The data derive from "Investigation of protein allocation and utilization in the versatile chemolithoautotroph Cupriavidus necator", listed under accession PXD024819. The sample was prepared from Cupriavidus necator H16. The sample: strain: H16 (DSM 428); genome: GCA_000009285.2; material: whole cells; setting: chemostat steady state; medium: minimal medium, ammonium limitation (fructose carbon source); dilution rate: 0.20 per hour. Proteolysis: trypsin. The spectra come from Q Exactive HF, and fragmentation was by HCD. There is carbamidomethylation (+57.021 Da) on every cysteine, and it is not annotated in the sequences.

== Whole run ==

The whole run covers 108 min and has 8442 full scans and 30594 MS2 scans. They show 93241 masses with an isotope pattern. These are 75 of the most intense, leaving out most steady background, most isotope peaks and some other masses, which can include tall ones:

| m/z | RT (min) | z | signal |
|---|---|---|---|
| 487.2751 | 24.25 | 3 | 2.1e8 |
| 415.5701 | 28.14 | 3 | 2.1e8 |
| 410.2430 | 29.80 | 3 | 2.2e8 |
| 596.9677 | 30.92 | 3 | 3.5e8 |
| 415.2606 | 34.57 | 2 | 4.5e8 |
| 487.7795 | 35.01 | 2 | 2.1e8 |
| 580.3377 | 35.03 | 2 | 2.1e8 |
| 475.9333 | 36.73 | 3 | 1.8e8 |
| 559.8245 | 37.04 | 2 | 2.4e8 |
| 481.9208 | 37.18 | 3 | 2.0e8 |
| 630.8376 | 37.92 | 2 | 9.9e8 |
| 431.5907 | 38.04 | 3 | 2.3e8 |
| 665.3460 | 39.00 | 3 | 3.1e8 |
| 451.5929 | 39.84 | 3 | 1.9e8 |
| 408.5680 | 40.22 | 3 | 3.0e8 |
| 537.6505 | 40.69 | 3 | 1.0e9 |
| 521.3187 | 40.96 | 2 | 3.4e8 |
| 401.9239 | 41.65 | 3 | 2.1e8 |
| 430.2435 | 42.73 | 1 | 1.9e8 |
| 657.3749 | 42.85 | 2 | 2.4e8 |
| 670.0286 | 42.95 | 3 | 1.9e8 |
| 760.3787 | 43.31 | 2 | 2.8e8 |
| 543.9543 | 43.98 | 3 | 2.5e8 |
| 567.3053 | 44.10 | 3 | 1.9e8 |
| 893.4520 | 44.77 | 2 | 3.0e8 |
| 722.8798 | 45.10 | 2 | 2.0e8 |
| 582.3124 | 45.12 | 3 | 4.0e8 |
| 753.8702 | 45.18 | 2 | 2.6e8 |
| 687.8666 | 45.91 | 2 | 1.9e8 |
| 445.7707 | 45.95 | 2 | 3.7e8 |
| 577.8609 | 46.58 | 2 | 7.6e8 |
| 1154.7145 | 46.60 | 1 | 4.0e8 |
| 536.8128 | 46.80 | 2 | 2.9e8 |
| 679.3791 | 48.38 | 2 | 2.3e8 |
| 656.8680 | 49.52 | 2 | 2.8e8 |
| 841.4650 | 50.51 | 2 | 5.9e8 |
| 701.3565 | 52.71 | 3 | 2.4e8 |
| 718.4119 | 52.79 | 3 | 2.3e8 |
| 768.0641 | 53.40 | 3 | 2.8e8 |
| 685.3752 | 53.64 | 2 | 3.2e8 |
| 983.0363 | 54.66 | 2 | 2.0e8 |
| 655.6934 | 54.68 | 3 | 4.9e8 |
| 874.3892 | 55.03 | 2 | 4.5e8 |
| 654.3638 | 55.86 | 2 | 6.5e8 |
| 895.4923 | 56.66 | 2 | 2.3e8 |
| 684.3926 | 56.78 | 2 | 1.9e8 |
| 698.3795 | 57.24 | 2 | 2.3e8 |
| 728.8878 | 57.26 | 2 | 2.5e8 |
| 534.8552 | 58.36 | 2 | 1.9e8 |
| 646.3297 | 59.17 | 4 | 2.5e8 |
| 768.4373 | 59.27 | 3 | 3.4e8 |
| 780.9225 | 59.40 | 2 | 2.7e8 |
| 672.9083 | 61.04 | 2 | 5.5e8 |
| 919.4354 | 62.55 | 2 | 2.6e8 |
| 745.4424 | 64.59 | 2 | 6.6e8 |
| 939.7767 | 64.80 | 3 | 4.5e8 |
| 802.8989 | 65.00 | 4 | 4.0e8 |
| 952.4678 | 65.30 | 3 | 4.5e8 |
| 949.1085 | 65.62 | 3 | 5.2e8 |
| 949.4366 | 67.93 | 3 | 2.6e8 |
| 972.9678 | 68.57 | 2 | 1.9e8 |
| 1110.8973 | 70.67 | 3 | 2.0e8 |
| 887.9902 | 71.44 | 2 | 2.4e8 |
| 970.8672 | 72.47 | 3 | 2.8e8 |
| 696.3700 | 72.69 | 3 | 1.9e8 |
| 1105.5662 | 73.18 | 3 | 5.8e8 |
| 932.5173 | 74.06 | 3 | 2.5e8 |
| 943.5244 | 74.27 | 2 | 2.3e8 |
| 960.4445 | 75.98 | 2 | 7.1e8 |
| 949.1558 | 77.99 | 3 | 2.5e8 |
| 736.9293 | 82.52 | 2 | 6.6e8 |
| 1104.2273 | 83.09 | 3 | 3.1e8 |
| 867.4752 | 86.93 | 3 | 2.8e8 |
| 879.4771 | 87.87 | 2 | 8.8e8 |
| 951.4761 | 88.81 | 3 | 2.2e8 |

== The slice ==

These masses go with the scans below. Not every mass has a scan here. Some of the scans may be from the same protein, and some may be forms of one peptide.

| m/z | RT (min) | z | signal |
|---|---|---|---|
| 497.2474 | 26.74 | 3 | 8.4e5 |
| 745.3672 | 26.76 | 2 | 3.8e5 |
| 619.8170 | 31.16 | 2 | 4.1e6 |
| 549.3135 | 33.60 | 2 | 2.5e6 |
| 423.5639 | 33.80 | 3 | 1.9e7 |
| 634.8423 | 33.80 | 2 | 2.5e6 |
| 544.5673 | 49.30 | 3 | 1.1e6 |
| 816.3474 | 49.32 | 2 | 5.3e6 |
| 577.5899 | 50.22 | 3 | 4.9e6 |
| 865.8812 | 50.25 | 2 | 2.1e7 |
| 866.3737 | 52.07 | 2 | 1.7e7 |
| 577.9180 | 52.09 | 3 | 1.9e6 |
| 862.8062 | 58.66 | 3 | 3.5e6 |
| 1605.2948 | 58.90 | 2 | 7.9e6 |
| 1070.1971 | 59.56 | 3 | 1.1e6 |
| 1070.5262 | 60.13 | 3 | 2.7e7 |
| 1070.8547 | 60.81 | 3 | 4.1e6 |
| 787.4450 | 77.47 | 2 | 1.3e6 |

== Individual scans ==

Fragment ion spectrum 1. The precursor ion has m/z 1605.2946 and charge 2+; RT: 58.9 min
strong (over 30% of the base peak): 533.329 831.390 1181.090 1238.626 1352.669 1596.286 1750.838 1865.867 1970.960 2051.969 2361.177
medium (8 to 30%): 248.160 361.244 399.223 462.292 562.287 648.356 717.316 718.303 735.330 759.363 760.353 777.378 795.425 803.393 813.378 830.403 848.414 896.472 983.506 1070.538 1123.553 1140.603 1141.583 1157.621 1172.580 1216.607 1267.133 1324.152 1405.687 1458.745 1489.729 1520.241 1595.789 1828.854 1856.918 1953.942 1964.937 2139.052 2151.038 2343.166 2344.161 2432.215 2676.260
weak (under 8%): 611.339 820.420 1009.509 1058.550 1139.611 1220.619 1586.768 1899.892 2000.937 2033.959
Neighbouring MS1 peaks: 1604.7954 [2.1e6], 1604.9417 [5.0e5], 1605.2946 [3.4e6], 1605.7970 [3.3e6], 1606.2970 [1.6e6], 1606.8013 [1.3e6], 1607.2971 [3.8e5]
Interpretation: GILDYNTAPLVSVDFNHNPASSTFDATLTK at M+1, probability 99%
Peak labels: 248.16: y2; 361.24: y3; 399.22: b4; 462.29: y4; 533.33: y5; 562.29: b5; 611.34: int PLVSVD; 648.36: y6; 759.36: b7-H2O; 760.35: b7-NH3; 777.38: b7; 795.43: y7; 820.42: a8; 830.40: b8-H2O; 831.39: b8-NH3; 848.41: b8; 896.47: y8; 983.51: y9; 1058.55: b10; 1070.54: y10; 1123.55: y11-H2O; 1139.61: b11-H2O; 1140.60: b11-NH3; 1141.58: y11; 1157.62: b11; 1172.58: y22-NH3++; 1181.09: y22++; 1216.61: y23++; 1220.62: y12-H2O; 1238.63: y12; 1267.13: y24++; 1324.15: y25++; 1352.67: y13; 1405.69: y26++; 1458.75: b14; 1489.73: y14; 1595.79: parent-H2O++; 1596.29: parent-NH3++; 1750.84: y16; 1856.92: b17; 1865.87: y17; 1953.94: b18-NH3; 1964.94: y18; 1970.96: b18; 2033.96: y19-H2O; 2051.97: y19; 2139.05: b20; 2151.04: y20; 2343.17: y22-H2O; 2344.16: y22-NH3; 2361.18: y22; 2432.22: y23; 2676.26: b25

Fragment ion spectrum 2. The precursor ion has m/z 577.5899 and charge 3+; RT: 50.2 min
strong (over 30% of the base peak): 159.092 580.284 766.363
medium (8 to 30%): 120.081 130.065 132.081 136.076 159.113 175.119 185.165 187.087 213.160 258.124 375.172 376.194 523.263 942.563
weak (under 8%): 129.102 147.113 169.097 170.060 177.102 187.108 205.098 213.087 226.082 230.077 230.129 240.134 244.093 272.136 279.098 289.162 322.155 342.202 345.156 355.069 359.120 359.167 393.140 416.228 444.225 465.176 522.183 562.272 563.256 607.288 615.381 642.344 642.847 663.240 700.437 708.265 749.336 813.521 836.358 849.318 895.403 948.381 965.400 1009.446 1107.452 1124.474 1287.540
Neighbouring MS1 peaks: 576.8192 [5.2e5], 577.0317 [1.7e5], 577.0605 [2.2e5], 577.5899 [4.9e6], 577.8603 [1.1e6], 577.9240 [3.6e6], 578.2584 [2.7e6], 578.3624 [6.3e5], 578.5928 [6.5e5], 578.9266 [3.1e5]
Interpretation: VSAWYDNEWGFSNR, probability 99%
Peak labels: 120.08: Imm-F; 136.08: Imm-Y; 159.09: Imm-W; 159.11: a2; 169.10: b2-H2O; 175.12: y1; 177.10: int GF-CO; 187.11: b2; 205.10: int GF; 226.08: int NE-H2O; 230.08: int DN; 230.13: int AW-CO; 240.13: b3-H2O; 244.09: int NE; 258.12: int AW; 272.14: y2-NH3; 279.10: int YD; 289.16: y2; 345.16: int SAW; 359.12: int DNE; 359.17: y3-NH3; 375.17: y6-NH3++; 376.19: y3; 393.14: int YDN; 416.23: a4; 444.23: b4; 465.18: int WYD; 522.18: int YDNE; 523.26: y4; 562.27: y5-H2O; 563.26: y5-NH3; 580.28: y5; 607.29: b5; 749.34: y6-NH3; 766.36: y6; 836.36: b7; 895.40: y7; 948.38: b8-NH3; 965.40: b8; 1009.45: y8; 1107.45: y9-NH3; 1124.47: y9; 1287.54: y10
Another precursor seems to contribute: LVELNLQVVK [z=2] - 147.11: y1; 213.16: b2; 342.20: b3; 700.44: y6; 813.52: y7; 942.56: y8

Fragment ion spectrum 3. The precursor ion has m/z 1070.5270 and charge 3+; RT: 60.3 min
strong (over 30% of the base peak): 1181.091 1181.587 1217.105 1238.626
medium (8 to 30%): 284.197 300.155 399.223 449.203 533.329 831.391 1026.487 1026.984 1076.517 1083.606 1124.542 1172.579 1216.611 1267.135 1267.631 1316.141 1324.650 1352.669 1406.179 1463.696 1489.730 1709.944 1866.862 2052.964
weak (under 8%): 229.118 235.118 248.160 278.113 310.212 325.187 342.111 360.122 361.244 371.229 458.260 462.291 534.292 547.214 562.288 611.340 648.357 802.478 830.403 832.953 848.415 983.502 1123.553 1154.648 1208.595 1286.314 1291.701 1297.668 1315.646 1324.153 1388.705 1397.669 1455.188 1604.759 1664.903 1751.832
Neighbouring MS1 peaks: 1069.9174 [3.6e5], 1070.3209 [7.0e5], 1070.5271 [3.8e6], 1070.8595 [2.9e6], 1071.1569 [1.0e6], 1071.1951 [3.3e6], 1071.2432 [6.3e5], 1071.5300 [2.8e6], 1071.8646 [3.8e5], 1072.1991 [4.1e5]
Interpretation: GILDYNTAPLVSVDFN[Deamidated]HNPASSTFDATLTK, probability 98%
Peak labels: 229.12: int LD; 248.16: y2; 278.11: int YN; 284.20: b3; 310.21: int PLV; 361.24: y3; 371.23: a4; 399.22: b4; 449.20: int SVDF; 462.29: y4; 533.33: y5; 534.29: a5; 562.29: b5; 611.34: int PLVSVD; 648.36: y6; 830.40: b8-H2O; 831.39: b8-NH3; 848.42: b8; 983.50: y9; 1026.49: b19-NH3++; 1026.98: y19++; 1076.52: y20++; 1123.55: y11-H2O; 1124.54: y11-NH3; 1172.58: y22-H2O++; 1181.59: y22++; 1208.60: y23-NH3++; 1217.11: y23++; 1238.63: y12; 1267.63: y24++; 1315.65: y25-H2O++; 1316.14: y25-NH3++; 1324.65: y25++; 1352.67: y13; 1397.67: y26-NH3++; 1406.18: y26++; 1455.19: y27-NH3++; 1463.70: y27++; 1489.73: y14; 1604.76: y15; 1751.83: y16; 1866.86: y17; 2052.96: y19

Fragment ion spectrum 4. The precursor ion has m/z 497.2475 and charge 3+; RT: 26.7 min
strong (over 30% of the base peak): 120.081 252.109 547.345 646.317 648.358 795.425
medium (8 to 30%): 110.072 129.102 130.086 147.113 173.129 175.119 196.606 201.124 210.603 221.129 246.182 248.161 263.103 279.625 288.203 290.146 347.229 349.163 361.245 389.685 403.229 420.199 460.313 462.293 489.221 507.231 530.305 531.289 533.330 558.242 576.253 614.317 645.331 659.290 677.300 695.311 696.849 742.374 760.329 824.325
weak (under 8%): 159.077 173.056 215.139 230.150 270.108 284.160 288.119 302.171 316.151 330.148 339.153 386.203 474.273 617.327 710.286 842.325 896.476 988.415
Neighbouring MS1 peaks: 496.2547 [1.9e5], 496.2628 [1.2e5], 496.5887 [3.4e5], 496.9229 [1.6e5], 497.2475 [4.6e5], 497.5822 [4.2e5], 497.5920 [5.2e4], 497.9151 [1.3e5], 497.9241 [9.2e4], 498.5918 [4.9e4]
Against scan 3, this peptide measures about 1719.84 Da lighter. Shared peaks include that scan's y2, y3, y4, y5 and y6.
Interpretation: HNPASSTFDATLTK, probability 99%
Peak labels: 110.07: Imm-H; 120.08: Imm-F; 129.10: y1-H2O; 130.09: y1-NH3; 147.11: y1; 159.08: int AS; 210.60: b4++; 215.14: int TL; 230.15: y2-H2O; 248.16: y2; 252.11: b2; 263.10: int FD; 270.11: int DAT-H2O; 288.12: int DAT; 339.15: b7-H2O++; 349.16: b3; 361.25: y3; 420.20: b4; 462.29: y4; 489.22: b5-H2O; 507.23: b5; 533.33: y5; 576.25: b6-H2O; 648.36: y6; 677.30: b7-H2O; 695.31: b7; 795.43: y7; 896.48: y8

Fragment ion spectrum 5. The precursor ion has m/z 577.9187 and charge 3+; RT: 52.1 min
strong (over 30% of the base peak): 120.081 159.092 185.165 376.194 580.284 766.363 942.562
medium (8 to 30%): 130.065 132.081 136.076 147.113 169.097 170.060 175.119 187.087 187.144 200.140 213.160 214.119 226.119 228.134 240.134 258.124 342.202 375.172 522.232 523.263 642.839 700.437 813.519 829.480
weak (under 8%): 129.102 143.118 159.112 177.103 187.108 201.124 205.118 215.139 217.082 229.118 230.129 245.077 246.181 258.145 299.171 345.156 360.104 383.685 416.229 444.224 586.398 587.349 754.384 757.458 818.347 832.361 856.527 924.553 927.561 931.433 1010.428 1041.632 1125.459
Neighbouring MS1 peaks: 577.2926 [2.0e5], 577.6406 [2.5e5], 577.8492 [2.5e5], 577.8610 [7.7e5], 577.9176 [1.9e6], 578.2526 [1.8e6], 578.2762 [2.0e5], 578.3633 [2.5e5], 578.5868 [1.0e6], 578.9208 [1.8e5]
Relative to scan 2, the neutral mass is about 0.99 Da heavier. Shared peaks include that scan's b2, b4, y1, y3, y4, y5 and y6. Moved by the same mass: that scan's y8 to 1010.43, y9 to 1125.46.
Interpretation: VSAWYDN[Deamidated]EWGFSNR, probability 95%
Peak labels: 120.08: Imm-F; 136.08: Imm-Y; 159.09: Imm-W; 159.11: a2; 169.10: b2-H2O; 175.12: y1; 187.11: b2; 217.08: int N[Deamidated]E-CO; 230.13: int AW-CO; 240.13: b3-H2O; 245.08: int N[Deamidated]E; 258.12: int AW; 258.15: b3; 345.16: int SAW; 360.10: int DN[Deamidated]E; 375.17: y6-NH3++; 376.19: y3; 383.69: y6++; 416.23: a4; 444.22: b4; 523.26: y4; 580.28: y5; 766.36: y6; 1010.43: y8; 1125.46: y9

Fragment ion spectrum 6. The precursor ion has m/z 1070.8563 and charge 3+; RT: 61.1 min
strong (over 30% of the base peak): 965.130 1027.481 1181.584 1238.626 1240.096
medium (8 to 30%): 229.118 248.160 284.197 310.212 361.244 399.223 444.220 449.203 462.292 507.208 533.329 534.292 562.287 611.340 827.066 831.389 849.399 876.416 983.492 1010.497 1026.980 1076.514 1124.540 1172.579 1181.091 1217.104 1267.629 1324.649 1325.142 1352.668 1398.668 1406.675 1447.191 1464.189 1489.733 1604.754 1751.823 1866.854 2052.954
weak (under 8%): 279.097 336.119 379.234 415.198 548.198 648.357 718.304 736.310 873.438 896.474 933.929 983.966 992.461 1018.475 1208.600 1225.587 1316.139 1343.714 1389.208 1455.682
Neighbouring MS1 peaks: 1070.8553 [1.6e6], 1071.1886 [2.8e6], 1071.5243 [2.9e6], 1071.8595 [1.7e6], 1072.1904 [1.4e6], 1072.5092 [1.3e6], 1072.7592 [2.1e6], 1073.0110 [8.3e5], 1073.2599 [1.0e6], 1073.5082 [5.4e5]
Compared with scan 3, this peptide measures about 0.99 Da heavier. The peaks in common include scan 3's y16, y17, y19, y19++, y20++, y22++, y23++ and y24++. Shifted by that mass, divided by the ion's charge: that scan's b8 to 849.40, y25++ to 1325.14, y26++ to 1406.68, y27++ to 1464.19.
Interpretation: GILDYN[Deamidated]TAPLVSVDFN[Deamidated]HNPASSTFDATLTK, probability 98%
Peak labels: 229.12: int LD; 248.16: y2; 279.10: int DY; 284.20: b3; 310.21: int PLV; 361.24: y3; 399.22: b4; 449.20: int SVDF; 462.29: y4; 507.21: int LDYN[Deamidated]; 533.33: y5; 534.29: a5; 562.29: b5; 611.34: int PLVSVD; 648.36: y6; 831.39: b8-H2O; 849.40: b8; 876.42: y16++; 896.47: y8; 933.93: y17++; 1018.48: y19-NH3++; 1026.98: y19++; 1027.48: y19++ 13C; 1076.51: y20++; 1124.54: y11-NH3; 1172.58: y22-H2O++; 1181.58: y22++; 1217.10: y23++; 1238.63: y12; 1267.63: y24++; 1316.14: y25-H2O++; 1325.14: y25++; 1352.67: y13; 1406.68: y26++; 1455.68: y27-NH3++; 1464.19: y27++; 1489.73: y14; 1604.75: y15; 1751.82: y16; 1866.85: y17; 2052.95: y19

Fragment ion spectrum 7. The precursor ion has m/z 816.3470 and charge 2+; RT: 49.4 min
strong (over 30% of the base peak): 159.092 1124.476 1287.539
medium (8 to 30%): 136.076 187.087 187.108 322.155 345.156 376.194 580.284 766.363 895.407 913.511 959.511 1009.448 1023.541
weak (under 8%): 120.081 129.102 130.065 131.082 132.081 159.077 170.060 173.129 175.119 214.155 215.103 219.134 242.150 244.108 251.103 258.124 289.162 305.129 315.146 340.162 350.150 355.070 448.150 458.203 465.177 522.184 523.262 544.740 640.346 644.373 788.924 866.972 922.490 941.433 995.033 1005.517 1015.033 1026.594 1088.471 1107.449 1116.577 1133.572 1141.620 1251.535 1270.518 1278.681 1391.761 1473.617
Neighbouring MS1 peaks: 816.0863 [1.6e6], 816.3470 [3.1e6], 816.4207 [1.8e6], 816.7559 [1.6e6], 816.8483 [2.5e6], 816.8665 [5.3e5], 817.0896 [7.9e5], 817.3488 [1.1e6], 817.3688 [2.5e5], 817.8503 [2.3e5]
Against scan 2, this peptide measures about 99.07 Da lighter. Shared peaks include scan 2's y3, y4, y5, y6, y7, y8, y9 and y10. Moved by the same mass: that scan's b4 to 345.16 (b3 here).
Interpretation: SAWYDNEWGFSNR, probability 99%
Peak labels: 120.08: Imm-F; 131.08: a2; 136.08: Imm-Y; 159.08: b2; 159.09: Imm-W; 175.12: y1; 244.11: int WG; 258.12: int AW; 289.16: y2; 322.16: int WY-CO; 345.16: b3; 350.15: int WY; 376.19: y3; 465.18: int WYD; 522.18: int YDNE; 523.26: y4; 580.28: y5; 766.36: y6; 895.41: y7; 1009.45: y8; 1107.45: y9-NH3; 1124.48: y9; 1270.52: y10-NH3; 1287.54: y10; 1473.62: y11

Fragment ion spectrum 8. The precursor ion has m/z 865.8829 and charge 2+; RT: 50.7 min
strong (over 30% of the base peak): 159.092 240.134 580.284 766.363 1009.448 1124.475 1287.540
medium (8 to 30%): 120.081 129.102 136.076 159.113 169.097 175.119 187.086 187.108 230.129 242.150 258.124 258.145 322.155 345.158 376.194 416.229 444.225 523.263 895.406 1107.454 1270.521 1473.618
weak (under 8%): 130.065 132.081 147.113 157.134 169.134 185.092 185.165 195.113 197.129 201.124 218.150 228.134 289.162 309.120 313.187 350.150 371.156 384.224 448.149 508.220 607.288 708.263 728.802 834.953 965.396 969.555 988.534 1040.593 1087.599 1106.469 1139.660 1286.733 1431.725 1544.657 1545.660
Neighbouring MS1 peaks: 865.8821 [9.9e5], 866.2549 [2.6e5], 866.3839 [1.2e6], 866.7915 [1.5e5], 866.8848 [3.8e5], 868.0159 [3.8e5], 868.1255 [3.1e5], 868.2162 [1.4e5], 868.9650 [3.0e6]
Same neutral mass as scan 2, in a different charge state. Recurring here: scan 2's y3, y4, y5, y6, y7, y8, y9 and y10.
Interpretation: VSAWYDNEWGFSNR, probability 99%
Peak labels: 120.08: Imm-F; 136.08: Imm-Y; 159.09: Imm-W; 159.11: a2; 169.10: b2-H2O; 175.12: y1; 187.11: b2; 230.13: int AW-CO; 240.13: b3-H2O; 258.12: int AW; 258.15: b3; 289.16: y2; 322.16: int WY-CO; 345.16: int SAW; 350.15: int WY; 376.19: y3; 416.23: a4; 444.23: b4; 508.22: int SAWY; 523.26: y4; 580.28: y5; 607.29: b5; 728.80: y11-NH3++; 766.36: y6; 895.41: y7; 965.40: b8; 1009.45: y8; 1106.47: y9-H2O; 1107.45: y9-NH3; 1124.48: y9; 1270.52: y10-NH3; 1287.54: y10; 1473.62: y11; 1544.66: y12; 1545.66: y12 13C

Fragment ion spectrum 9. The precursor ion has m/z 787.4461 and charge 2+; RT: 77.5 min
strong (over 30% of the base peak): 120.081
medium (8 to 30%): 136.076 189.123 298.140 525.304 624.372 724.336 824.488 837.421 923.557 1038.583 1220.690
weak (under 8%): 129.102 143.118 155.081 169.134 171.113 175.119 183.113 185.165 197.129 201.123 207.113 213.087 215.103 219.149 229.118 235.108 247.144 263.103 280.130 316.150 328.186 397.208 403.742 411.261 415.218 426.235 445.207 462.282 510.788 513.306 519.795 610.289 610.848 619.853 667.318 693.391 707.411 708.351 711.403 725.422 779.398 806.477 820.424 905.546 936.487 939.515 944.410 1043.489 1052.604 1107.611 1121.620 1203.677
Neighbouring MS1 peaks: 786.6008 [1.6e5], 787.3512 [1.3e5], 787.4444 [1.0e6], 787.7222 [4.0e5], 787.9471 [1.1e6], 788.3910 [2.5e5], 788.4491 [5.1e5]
Interpretation: VPTINVSLVDLSFVA, probability 98%
Peak labels: 120.08: Imm-F; 169.13: a2; 171.11: y2-H2O; 183.11: int SL-H2O; 189.12: y2; 197.13: b2; 201.12: int SL; 207.11: int SF-CO; 215.10: int VD; 219.15: int FV-CO; 229.12: int DL; 235.11: int SF; 247.14: int FV; 298.14: int DLS-H2O; 316.15: int DLS; 328.19: int LVD; 411.26: b4; 415.22: int SLVD; 426.24: int PTIN; 525.30: b5; 624.37: b6; 693.39: b7-H2O; 711.40: b7; 806.48: b8-H2O; 824.49: b8; 905.55: b9-H2O; 923.56: b9; 1038.58: b10; 1220.69: b12-H2O

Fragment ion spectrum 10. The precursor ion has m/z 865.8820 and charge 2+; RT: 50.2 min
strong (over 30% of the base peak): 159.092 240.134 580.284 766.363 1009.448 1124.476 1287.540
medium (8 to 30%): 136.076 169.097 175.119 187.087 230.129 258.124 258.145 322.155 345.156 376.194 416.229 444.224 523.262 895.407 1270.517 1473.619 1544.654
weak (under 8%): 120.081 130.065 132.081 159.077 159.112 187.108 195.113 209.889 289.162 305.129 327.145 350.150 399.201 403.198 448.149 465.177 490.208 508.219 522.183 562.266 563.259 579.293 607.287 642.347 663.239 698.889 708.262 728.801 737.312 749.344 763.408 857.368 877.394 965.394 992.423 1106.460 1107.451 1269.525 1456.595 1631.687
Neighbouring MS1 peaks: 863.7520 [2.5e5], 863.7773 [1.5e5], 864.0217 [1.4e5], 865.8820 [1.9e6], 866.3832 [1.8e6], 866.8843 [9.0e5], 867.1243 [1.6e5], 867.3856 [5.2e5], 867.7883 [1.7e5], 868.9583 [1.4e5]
The same neutral mass as scan 2, in a different charge state and at about the same time. Recurring here: that scan's y3, y4, y5, y6, y7, y8, y9 and y10.
Interpretation: VSAWYDNEWGFSNR, probability 99%
Peak labels: 120.08: Imm-F; 136.08: Imm-Y; 159.08: int SA; 159.09: Imm-W; 159.11: a2; 169.10: b2-H2O; 175.12: y1; 187.11: b2; 230.13: int AW-CO; 240.13: b3-H2O; 258.12: int AW; 258.15: b3; 289.16: y2; 322.16: int WY-CO; 327.15: int SAW-H2O; 345.16: int SAW; 350.15: int WY; 376.19: y3; 416.23: a4; 444.22: b4; 465.18: int WYD; 508.22: int SAWY; 522.18: int YDNE; 523.26: y4; 563.26: y5-NH3; 579.29: a5; 580.28: y5; 607.29: b5; 728.80: y11-NH3++; 737.31: y11++; 749.34: y6-NH3; 766.36: y6; 857.37: parent-NH3++; 877.39: y7-H2O; 895.41: y7; 965.39: b8; 992.42: y8-NH3; 1009.45: y8; 1106.46: y9-H2O; 1107.45: y9-NH3; 1124.48: y9; 1269.53: y10-H2O; 1270.52: y10-NH3; 1287.54: y10; 1456.60: y11-NH3; 1473.62: y11; 1544.65: y12; 1631.69: y13

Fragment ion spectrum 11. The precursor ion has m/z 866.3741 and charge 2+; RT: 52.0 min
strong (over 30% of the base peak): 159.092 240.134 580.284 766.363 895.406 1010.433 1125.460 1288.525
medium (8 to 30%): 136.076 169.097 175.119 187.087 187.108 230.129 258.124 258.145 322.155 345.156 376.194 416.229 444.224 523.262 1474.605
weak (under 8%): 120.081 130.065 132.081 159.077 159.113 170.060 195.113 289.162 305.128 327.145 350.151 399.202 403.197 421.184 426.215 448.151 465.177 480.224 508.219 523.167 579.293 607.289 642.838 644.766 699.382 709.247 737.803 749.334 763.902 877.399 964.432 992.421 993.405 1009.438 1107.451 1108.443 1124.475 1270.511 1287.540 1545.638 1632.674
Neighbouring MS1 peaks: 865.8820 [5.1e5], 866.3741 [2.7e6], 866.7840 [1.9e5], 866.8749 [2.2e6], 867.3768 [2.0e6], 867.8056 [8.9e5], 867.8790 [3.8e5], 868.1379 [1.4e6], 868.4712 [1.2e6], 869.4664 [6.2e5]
Same neutral mass as scan 5, in a different charge state and at about the same time. Recurring here: that scan's b4, y1, y3, y4, y5, y6, y8 and y9.
Interpretation: VSAWYDN[Deamidated]EWGFSNR, probability 99%
Peak labels: 120.08: Imm-F; 136.08: Imm-Y; 159.08: int SA; 159.09: Imm-W; 159.11: a2; 169.10: b2-H2O; 175.12: y1; 187.11: b2; 230.13: int AW-CO; 240.13: b3-H2O; 258.12: int AW; 258.15: b3; 289.16: y2; 322.16: int WY-CO; 327.15: int SAW-H2O; 345.16: int SAW; 350.15: int WY; 376.19: y3; 416.23: a4; 426.22: b4-H2O; 444.22: b4; 465.18: int WYD; 508.22: int SAWY; 523.17: int YDN[Deamidated]E; 523.26: y4; 579.29: a5; 580.28: y5; 607.29: b5; 644.77: y10++; 737.80: y11++; 749.33: y6-NH3; 766.36: y6; 877.40: y7-H2O; 895.41: y7; 992.42: y8-H2O; 993.41: y8-NH3; 1010.43: y8; 1107.45: y9-H2O; 1108.44: y9-NH3; 1125.46: y9; 1270.51: y10-H2O; 1288.53: y10; 1474.61: y11; 1545.64: y12; 1632.67: y13

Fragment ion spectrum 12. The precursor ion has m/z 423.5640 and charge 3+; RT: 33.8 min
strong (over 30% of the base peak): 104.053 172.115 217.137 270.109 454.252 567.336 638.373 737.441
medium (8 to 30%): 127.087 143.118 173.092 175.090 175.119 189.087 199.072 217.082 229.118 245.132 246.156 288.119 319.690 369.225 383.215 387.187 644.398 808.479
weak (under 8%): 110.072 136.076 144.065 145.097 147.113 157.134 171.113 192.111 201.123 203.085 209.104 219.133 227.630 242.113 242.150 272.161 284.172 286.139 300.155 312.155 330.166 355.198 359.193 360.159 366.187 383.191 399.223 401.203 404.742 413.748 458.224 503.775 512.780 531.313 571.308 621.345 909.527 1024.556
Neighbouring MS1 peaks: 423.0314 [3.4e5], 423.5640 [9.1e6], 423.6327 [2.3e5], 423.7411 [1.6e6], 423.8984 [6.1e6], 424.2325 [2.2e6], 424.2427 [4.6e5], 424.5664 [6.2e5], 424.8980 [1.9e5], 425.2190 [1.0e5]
Interpretation: MLDTAVALAHAR, probability 99%
Peak labels: 104.05: Imm-M; 110.07: Imm-H; 143.12: int AV-CO; 145.10: int TA-CO; 171.11: int AV; 173.09: int TA; 175.12: y1; 189.09: int DT-CO; 192.11: y3++; 199.07: int DT-H2O; 201.12: int LD-CO; 209.10: int AH; 217.08: int DT; 217.14: a2; 227.63: y4++; 229.12: int LD; 242.15: int AVA; 245.13: b2; 246.16: y2; 270.11: int DTA-H2O; 272.16: int TAV; 284.17: y5++; 288.12: int DTA; 312.16: int LDT-H2O; 319.69: y6++; 330.17: int LDT; 360.16: b3; 366.19: y3-NH3; 369.23: y7++; 383.22: y3; 387.19: int DTAV; 401.20: int LDTA; 404.74: y8++; 454.25: y4; 503.78: y10-H2O++; 512.78: y10++; 567.34: y5; 621.35: y6-NH3; 638.37: y6; 737.44: y7; 808.48: y8; 909.53: y9; 1024.56: y10

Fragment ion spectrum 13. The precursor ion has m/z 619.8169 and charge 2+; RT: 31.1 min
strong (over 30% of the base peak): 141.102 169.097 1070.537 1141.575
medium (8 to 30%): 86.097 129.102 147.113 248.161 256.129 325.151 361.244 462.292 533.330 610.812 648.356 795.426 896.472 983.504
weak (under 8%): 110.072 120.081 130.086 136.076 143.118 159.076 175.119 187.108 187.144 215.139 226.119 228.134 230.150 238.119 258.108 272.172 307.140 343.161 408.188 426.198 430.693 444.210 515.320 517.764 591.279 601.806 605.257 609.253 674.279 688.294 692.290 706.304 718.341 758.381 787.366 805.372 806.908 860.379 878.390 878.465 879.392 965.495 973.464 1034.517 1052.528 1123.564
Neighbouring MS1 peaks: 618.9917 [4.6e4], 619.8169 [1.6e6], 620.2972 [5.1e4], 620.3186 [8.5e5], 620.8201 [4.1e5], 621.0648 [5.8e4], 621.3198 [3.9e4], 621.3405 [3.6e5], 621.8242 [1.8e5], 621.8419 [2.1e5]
Compared with scan 4, the neutral mass is about 251.10 Da lighter. Recurring here: scan 4's y1, y2, y3, y4, y5, y6, y7 and y8. Moved by the same mass: that scan's b4 to 169.10 (b2 here), b5 to 256.13 (b3 here), b7 to 444.21 (b5 here).
Interpretation: PASSTFDATLTK, probability 99%
Peak labels: 86.10: Imm-L/I; 120.08: Imm-F; 129.10: y1-H2O; 130.09: y1-NH3; 141.10: a2; 147.11: y1; 159.08: int AS; 169.10: b2; 187.14: int TL-CO; 215.14: int TL; 228.13: a3; 230.15: y2-H2O; 238.12: b3-H2O; 248.16: y2; 256.13: b3; 325.15: b4-H2O; 343.16: b4; 361.24: y3; 426.20: b5-H2O; 444.21: b5; 462.29: y4; 515.32: y5-H2O; 533.33: y5; 591.28: b6; 610.81: parent-H2O++; 648.36: y6; 688.29: b7-H2O; 706.30: b7; 795.43: y7; 860.38: b9-H2O; 878.39: b9; 878.47: y8-H2O; 879.39: b9 13C; 896.47: y8; 965.50: y9-H2O; 973.46: b10-H2O; 983.50: y9; 1052.53: y10-H2O; 1070.54: y10; 1123.56: y11-H2O; 1141.58: y11

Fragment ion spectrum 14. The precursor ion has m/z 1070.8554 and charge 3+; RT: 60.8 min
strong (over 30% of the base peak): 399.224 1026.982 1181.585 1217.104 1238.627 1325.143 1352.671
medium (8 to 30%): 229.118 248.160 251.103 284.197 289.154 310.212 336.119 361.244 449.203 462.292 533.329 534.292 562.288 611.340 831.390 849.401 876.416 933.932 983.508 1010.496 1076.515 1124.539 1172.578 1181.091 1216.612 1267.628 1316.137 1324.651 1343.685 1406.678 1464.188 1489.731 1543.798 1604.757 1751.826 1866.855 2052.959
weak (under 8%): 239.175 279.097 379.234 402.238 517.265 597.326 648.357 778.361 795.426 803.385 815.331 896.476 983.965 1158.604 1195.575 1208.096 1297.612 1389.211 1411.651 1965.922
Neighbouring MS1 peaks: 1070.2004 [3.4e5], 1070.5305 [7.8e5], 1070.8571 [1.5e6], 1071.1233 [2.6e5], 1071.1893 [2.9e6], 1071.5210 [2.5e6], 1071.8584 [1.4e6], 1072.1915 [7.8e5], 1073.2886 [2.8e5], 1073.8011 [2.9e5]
The same precursor as scan 6 and at about the same time. The peaks in common include scan 6's y19++, y20++, y22++, y23++, y24++, y25++, y26++ and y27++.
Interpretation: GILDYN[Deamidated]TAPLVSVDFN[Deamidated]HNPASSTFDATLTK, probability 98%
Peak labels: 229.12: int LD; 248.16: y2; 251.10: int DY-CO; 279.10: int DY; 284.20: b3; 310.21: int PLV; 361.24: y3; 399.22: b4; 449.20: int SVDF; 462.29: y4; 533.33: y5; 534.29: a5; 562.29: b5; 611.34: int PLVSVD; 648.36: y6; 778.36: b7; 795.43: y7; 831.39: b8-H2O; 849.40: b8; 876.42: y16++; 896.48: y8; 933.93: y17++; 983.51: y9; 1026.98: y19++; 1076.52: y20++; 1124.54: y11-NH3; 1158.60: b11; 1172.58: y22-H2O++; 1181.59: y22++; 1208.10: y23-H2O++; 1217.10: y23++; 1238.63: y12; 1267.63: y24++; 1316.14: y25-H2O++; 1325.14: y25++; 1352.67: y13; 1406.68: y26++; 1464.19: y27++; 1489.73: y14; 1604.76: y15; 1751.83: y16; 1866.86: y17; 1965.92: y18; 2052.96: y19

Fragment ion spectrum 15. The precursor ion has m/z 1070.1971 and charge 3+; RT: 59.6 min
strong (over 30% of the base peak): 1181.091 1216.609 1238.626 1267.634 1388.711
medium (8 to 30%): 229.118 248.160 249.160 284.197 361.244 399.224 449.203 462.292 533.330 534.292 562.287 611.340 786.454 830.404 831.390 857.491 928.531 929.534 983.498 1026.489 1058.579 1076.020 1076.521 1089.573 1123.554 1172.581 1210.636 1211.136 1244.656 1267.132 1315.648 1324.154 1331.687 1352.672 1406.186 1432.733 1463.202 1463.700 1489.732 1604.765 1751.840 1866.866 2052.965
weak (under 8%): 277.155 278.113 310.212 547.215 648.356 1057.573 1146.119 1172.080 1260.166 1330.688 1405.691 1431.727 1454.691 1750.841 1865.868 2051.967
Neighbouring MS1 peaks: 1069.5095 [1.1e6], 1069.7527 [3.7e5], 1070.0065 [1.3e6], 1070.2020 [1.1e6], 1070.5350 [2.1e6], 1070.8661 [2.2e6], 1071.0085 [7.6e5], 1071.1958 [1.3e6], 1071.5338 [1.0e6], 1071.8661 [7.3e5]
Relative to scan 3, the neutral mass is about 0.99 Da lighter. The peaks in common include that scan's y3, y4, y5, y6, y9, y12, y13 and y14. Shifted by that mass, divided by the ion's charge: that scan's y16 to 1750.84, y17 to 1865.87, y19 to 2051.97, y19++ to 1026.49, y20++ to 1076.02.
Interpretation: GILDYNTAPLVSVDFNHNPASSTFDATLTK, probability 99%
Peak labels: 229.12: int LD; 248.16: y2; 278.11: int YN; 284.20: b3; 310.21: int PLV; 361.24: y3; 399.22: b4; 449.20: int SVDF; 462.29: y4; 533.33: y5; 534.29: a5; 562.29: b5; 611.34: int PLVSVD; 648.36: y6; 830.40: b8-H2O; 831.39: b8-NH3; 983.50: y9; 1026.49: y19++; 1076.02: y20++; 1076.52: y20++ 13C; 1123.55: y11-H2O; 1172.08: y22-H2O++; 1172.58: y22-NH3++; 1181.09: y22++; 1216.61: y23++; 1238.63: y12; 1244.66: b12; 1267.13: y24++; 1267.63: y24++ 13C; 1315.65: y25-NH3++; 1324.15: y25++; 1352.67: y13; 1405.69: y26++; 1406.19: y26++ 13C; 1454.69: y27-NH3++; 1463.20: y27++; 1463.70: y27++ 13C; 1489.73: y14; 1750.84: y16; 1751.84: y16 13C; 1865.87: y17; 1866.87: y17 13C; 2051.97: y19; 2052.97: y19 13C

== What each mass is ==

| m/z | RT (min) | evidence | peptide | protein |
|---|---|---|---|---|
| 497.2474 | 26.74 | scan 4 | HNPASSTFDATLTK | cbbGC (or a close relative) |
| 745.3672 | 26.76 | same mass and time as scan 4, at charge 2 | HNPASSTFDATLTK | cbbGC (or a close relative) |
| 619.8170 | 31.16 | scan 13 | PASSTFDATLTK | cbbGC (or a close relative) |
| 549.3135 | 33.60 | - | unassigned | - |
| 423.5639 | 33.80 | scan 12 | MLDTAVALAHAR | cbbGC (or a close relative) |
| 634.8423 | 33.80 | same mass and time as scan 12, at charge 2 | MLDTAVALAHAR | cbbGC (or a close relative) |
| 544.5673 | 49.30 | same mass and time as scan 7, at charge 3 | SAWYDNEWGFSNR | cbbGC (or a close relative) |
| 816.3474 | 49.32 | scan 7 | SAWYDNEWGFSNR | cbbGC (or a close relative) |
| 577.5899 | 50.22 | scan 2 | VSAWYDNEWGFSNR | cbbGC (or a close relative) |
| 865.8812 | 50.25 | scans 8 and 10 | VSAWYDNEWGFSNR | cbbGC (or a close relative) |
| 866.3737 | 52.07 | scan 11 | VSAWYDN[Deamidated]EWGFSNR | cbbGC (or a close relative) |
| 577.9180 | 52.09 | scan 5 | VSAWYDN[Deamidated]EWGFSNR | cbbGC (or a close relative) |
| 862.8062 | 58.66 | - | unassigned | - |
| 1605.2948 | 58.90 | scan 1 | GILDYNTAPLVSVDFNHNPASSTFDATLTK at M+1 | cbbGC (or a close relative) |
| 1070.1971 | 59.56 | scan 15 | GILDYNTAPLVSVDFNHNPASSTFDATLTK | cbbGC (or a close relative) |
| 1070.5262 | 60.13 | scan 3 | GILDYNTAPLVSVDFN[Deamidated]HNPASSTFDATLTK | cbbGC (or a close relative) |
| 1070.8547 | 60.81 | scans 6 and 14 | GILDYN[Deamidated]TAPLVSVDFN[Deamidated]HNPASSTFDATLTK | cbbGC (or a close relative) |
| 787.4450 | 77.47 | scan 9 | VPTINVSLVDLSFVA | cbbGC (or a close relative) |

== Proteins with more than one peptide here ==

- Scans 1, 2, 3, 4, 5, 6, 7, 8, 9, 10, 11, 12, 13, 14 and 15: 7 peptides of Glyceraldehyde-3-phosphate dehydrogenase, chromosomal (cbbGC, P50321). These scans cover residues 237-251, 274-303 and 311-336 of its 336 residues. Each could also come from a close relative.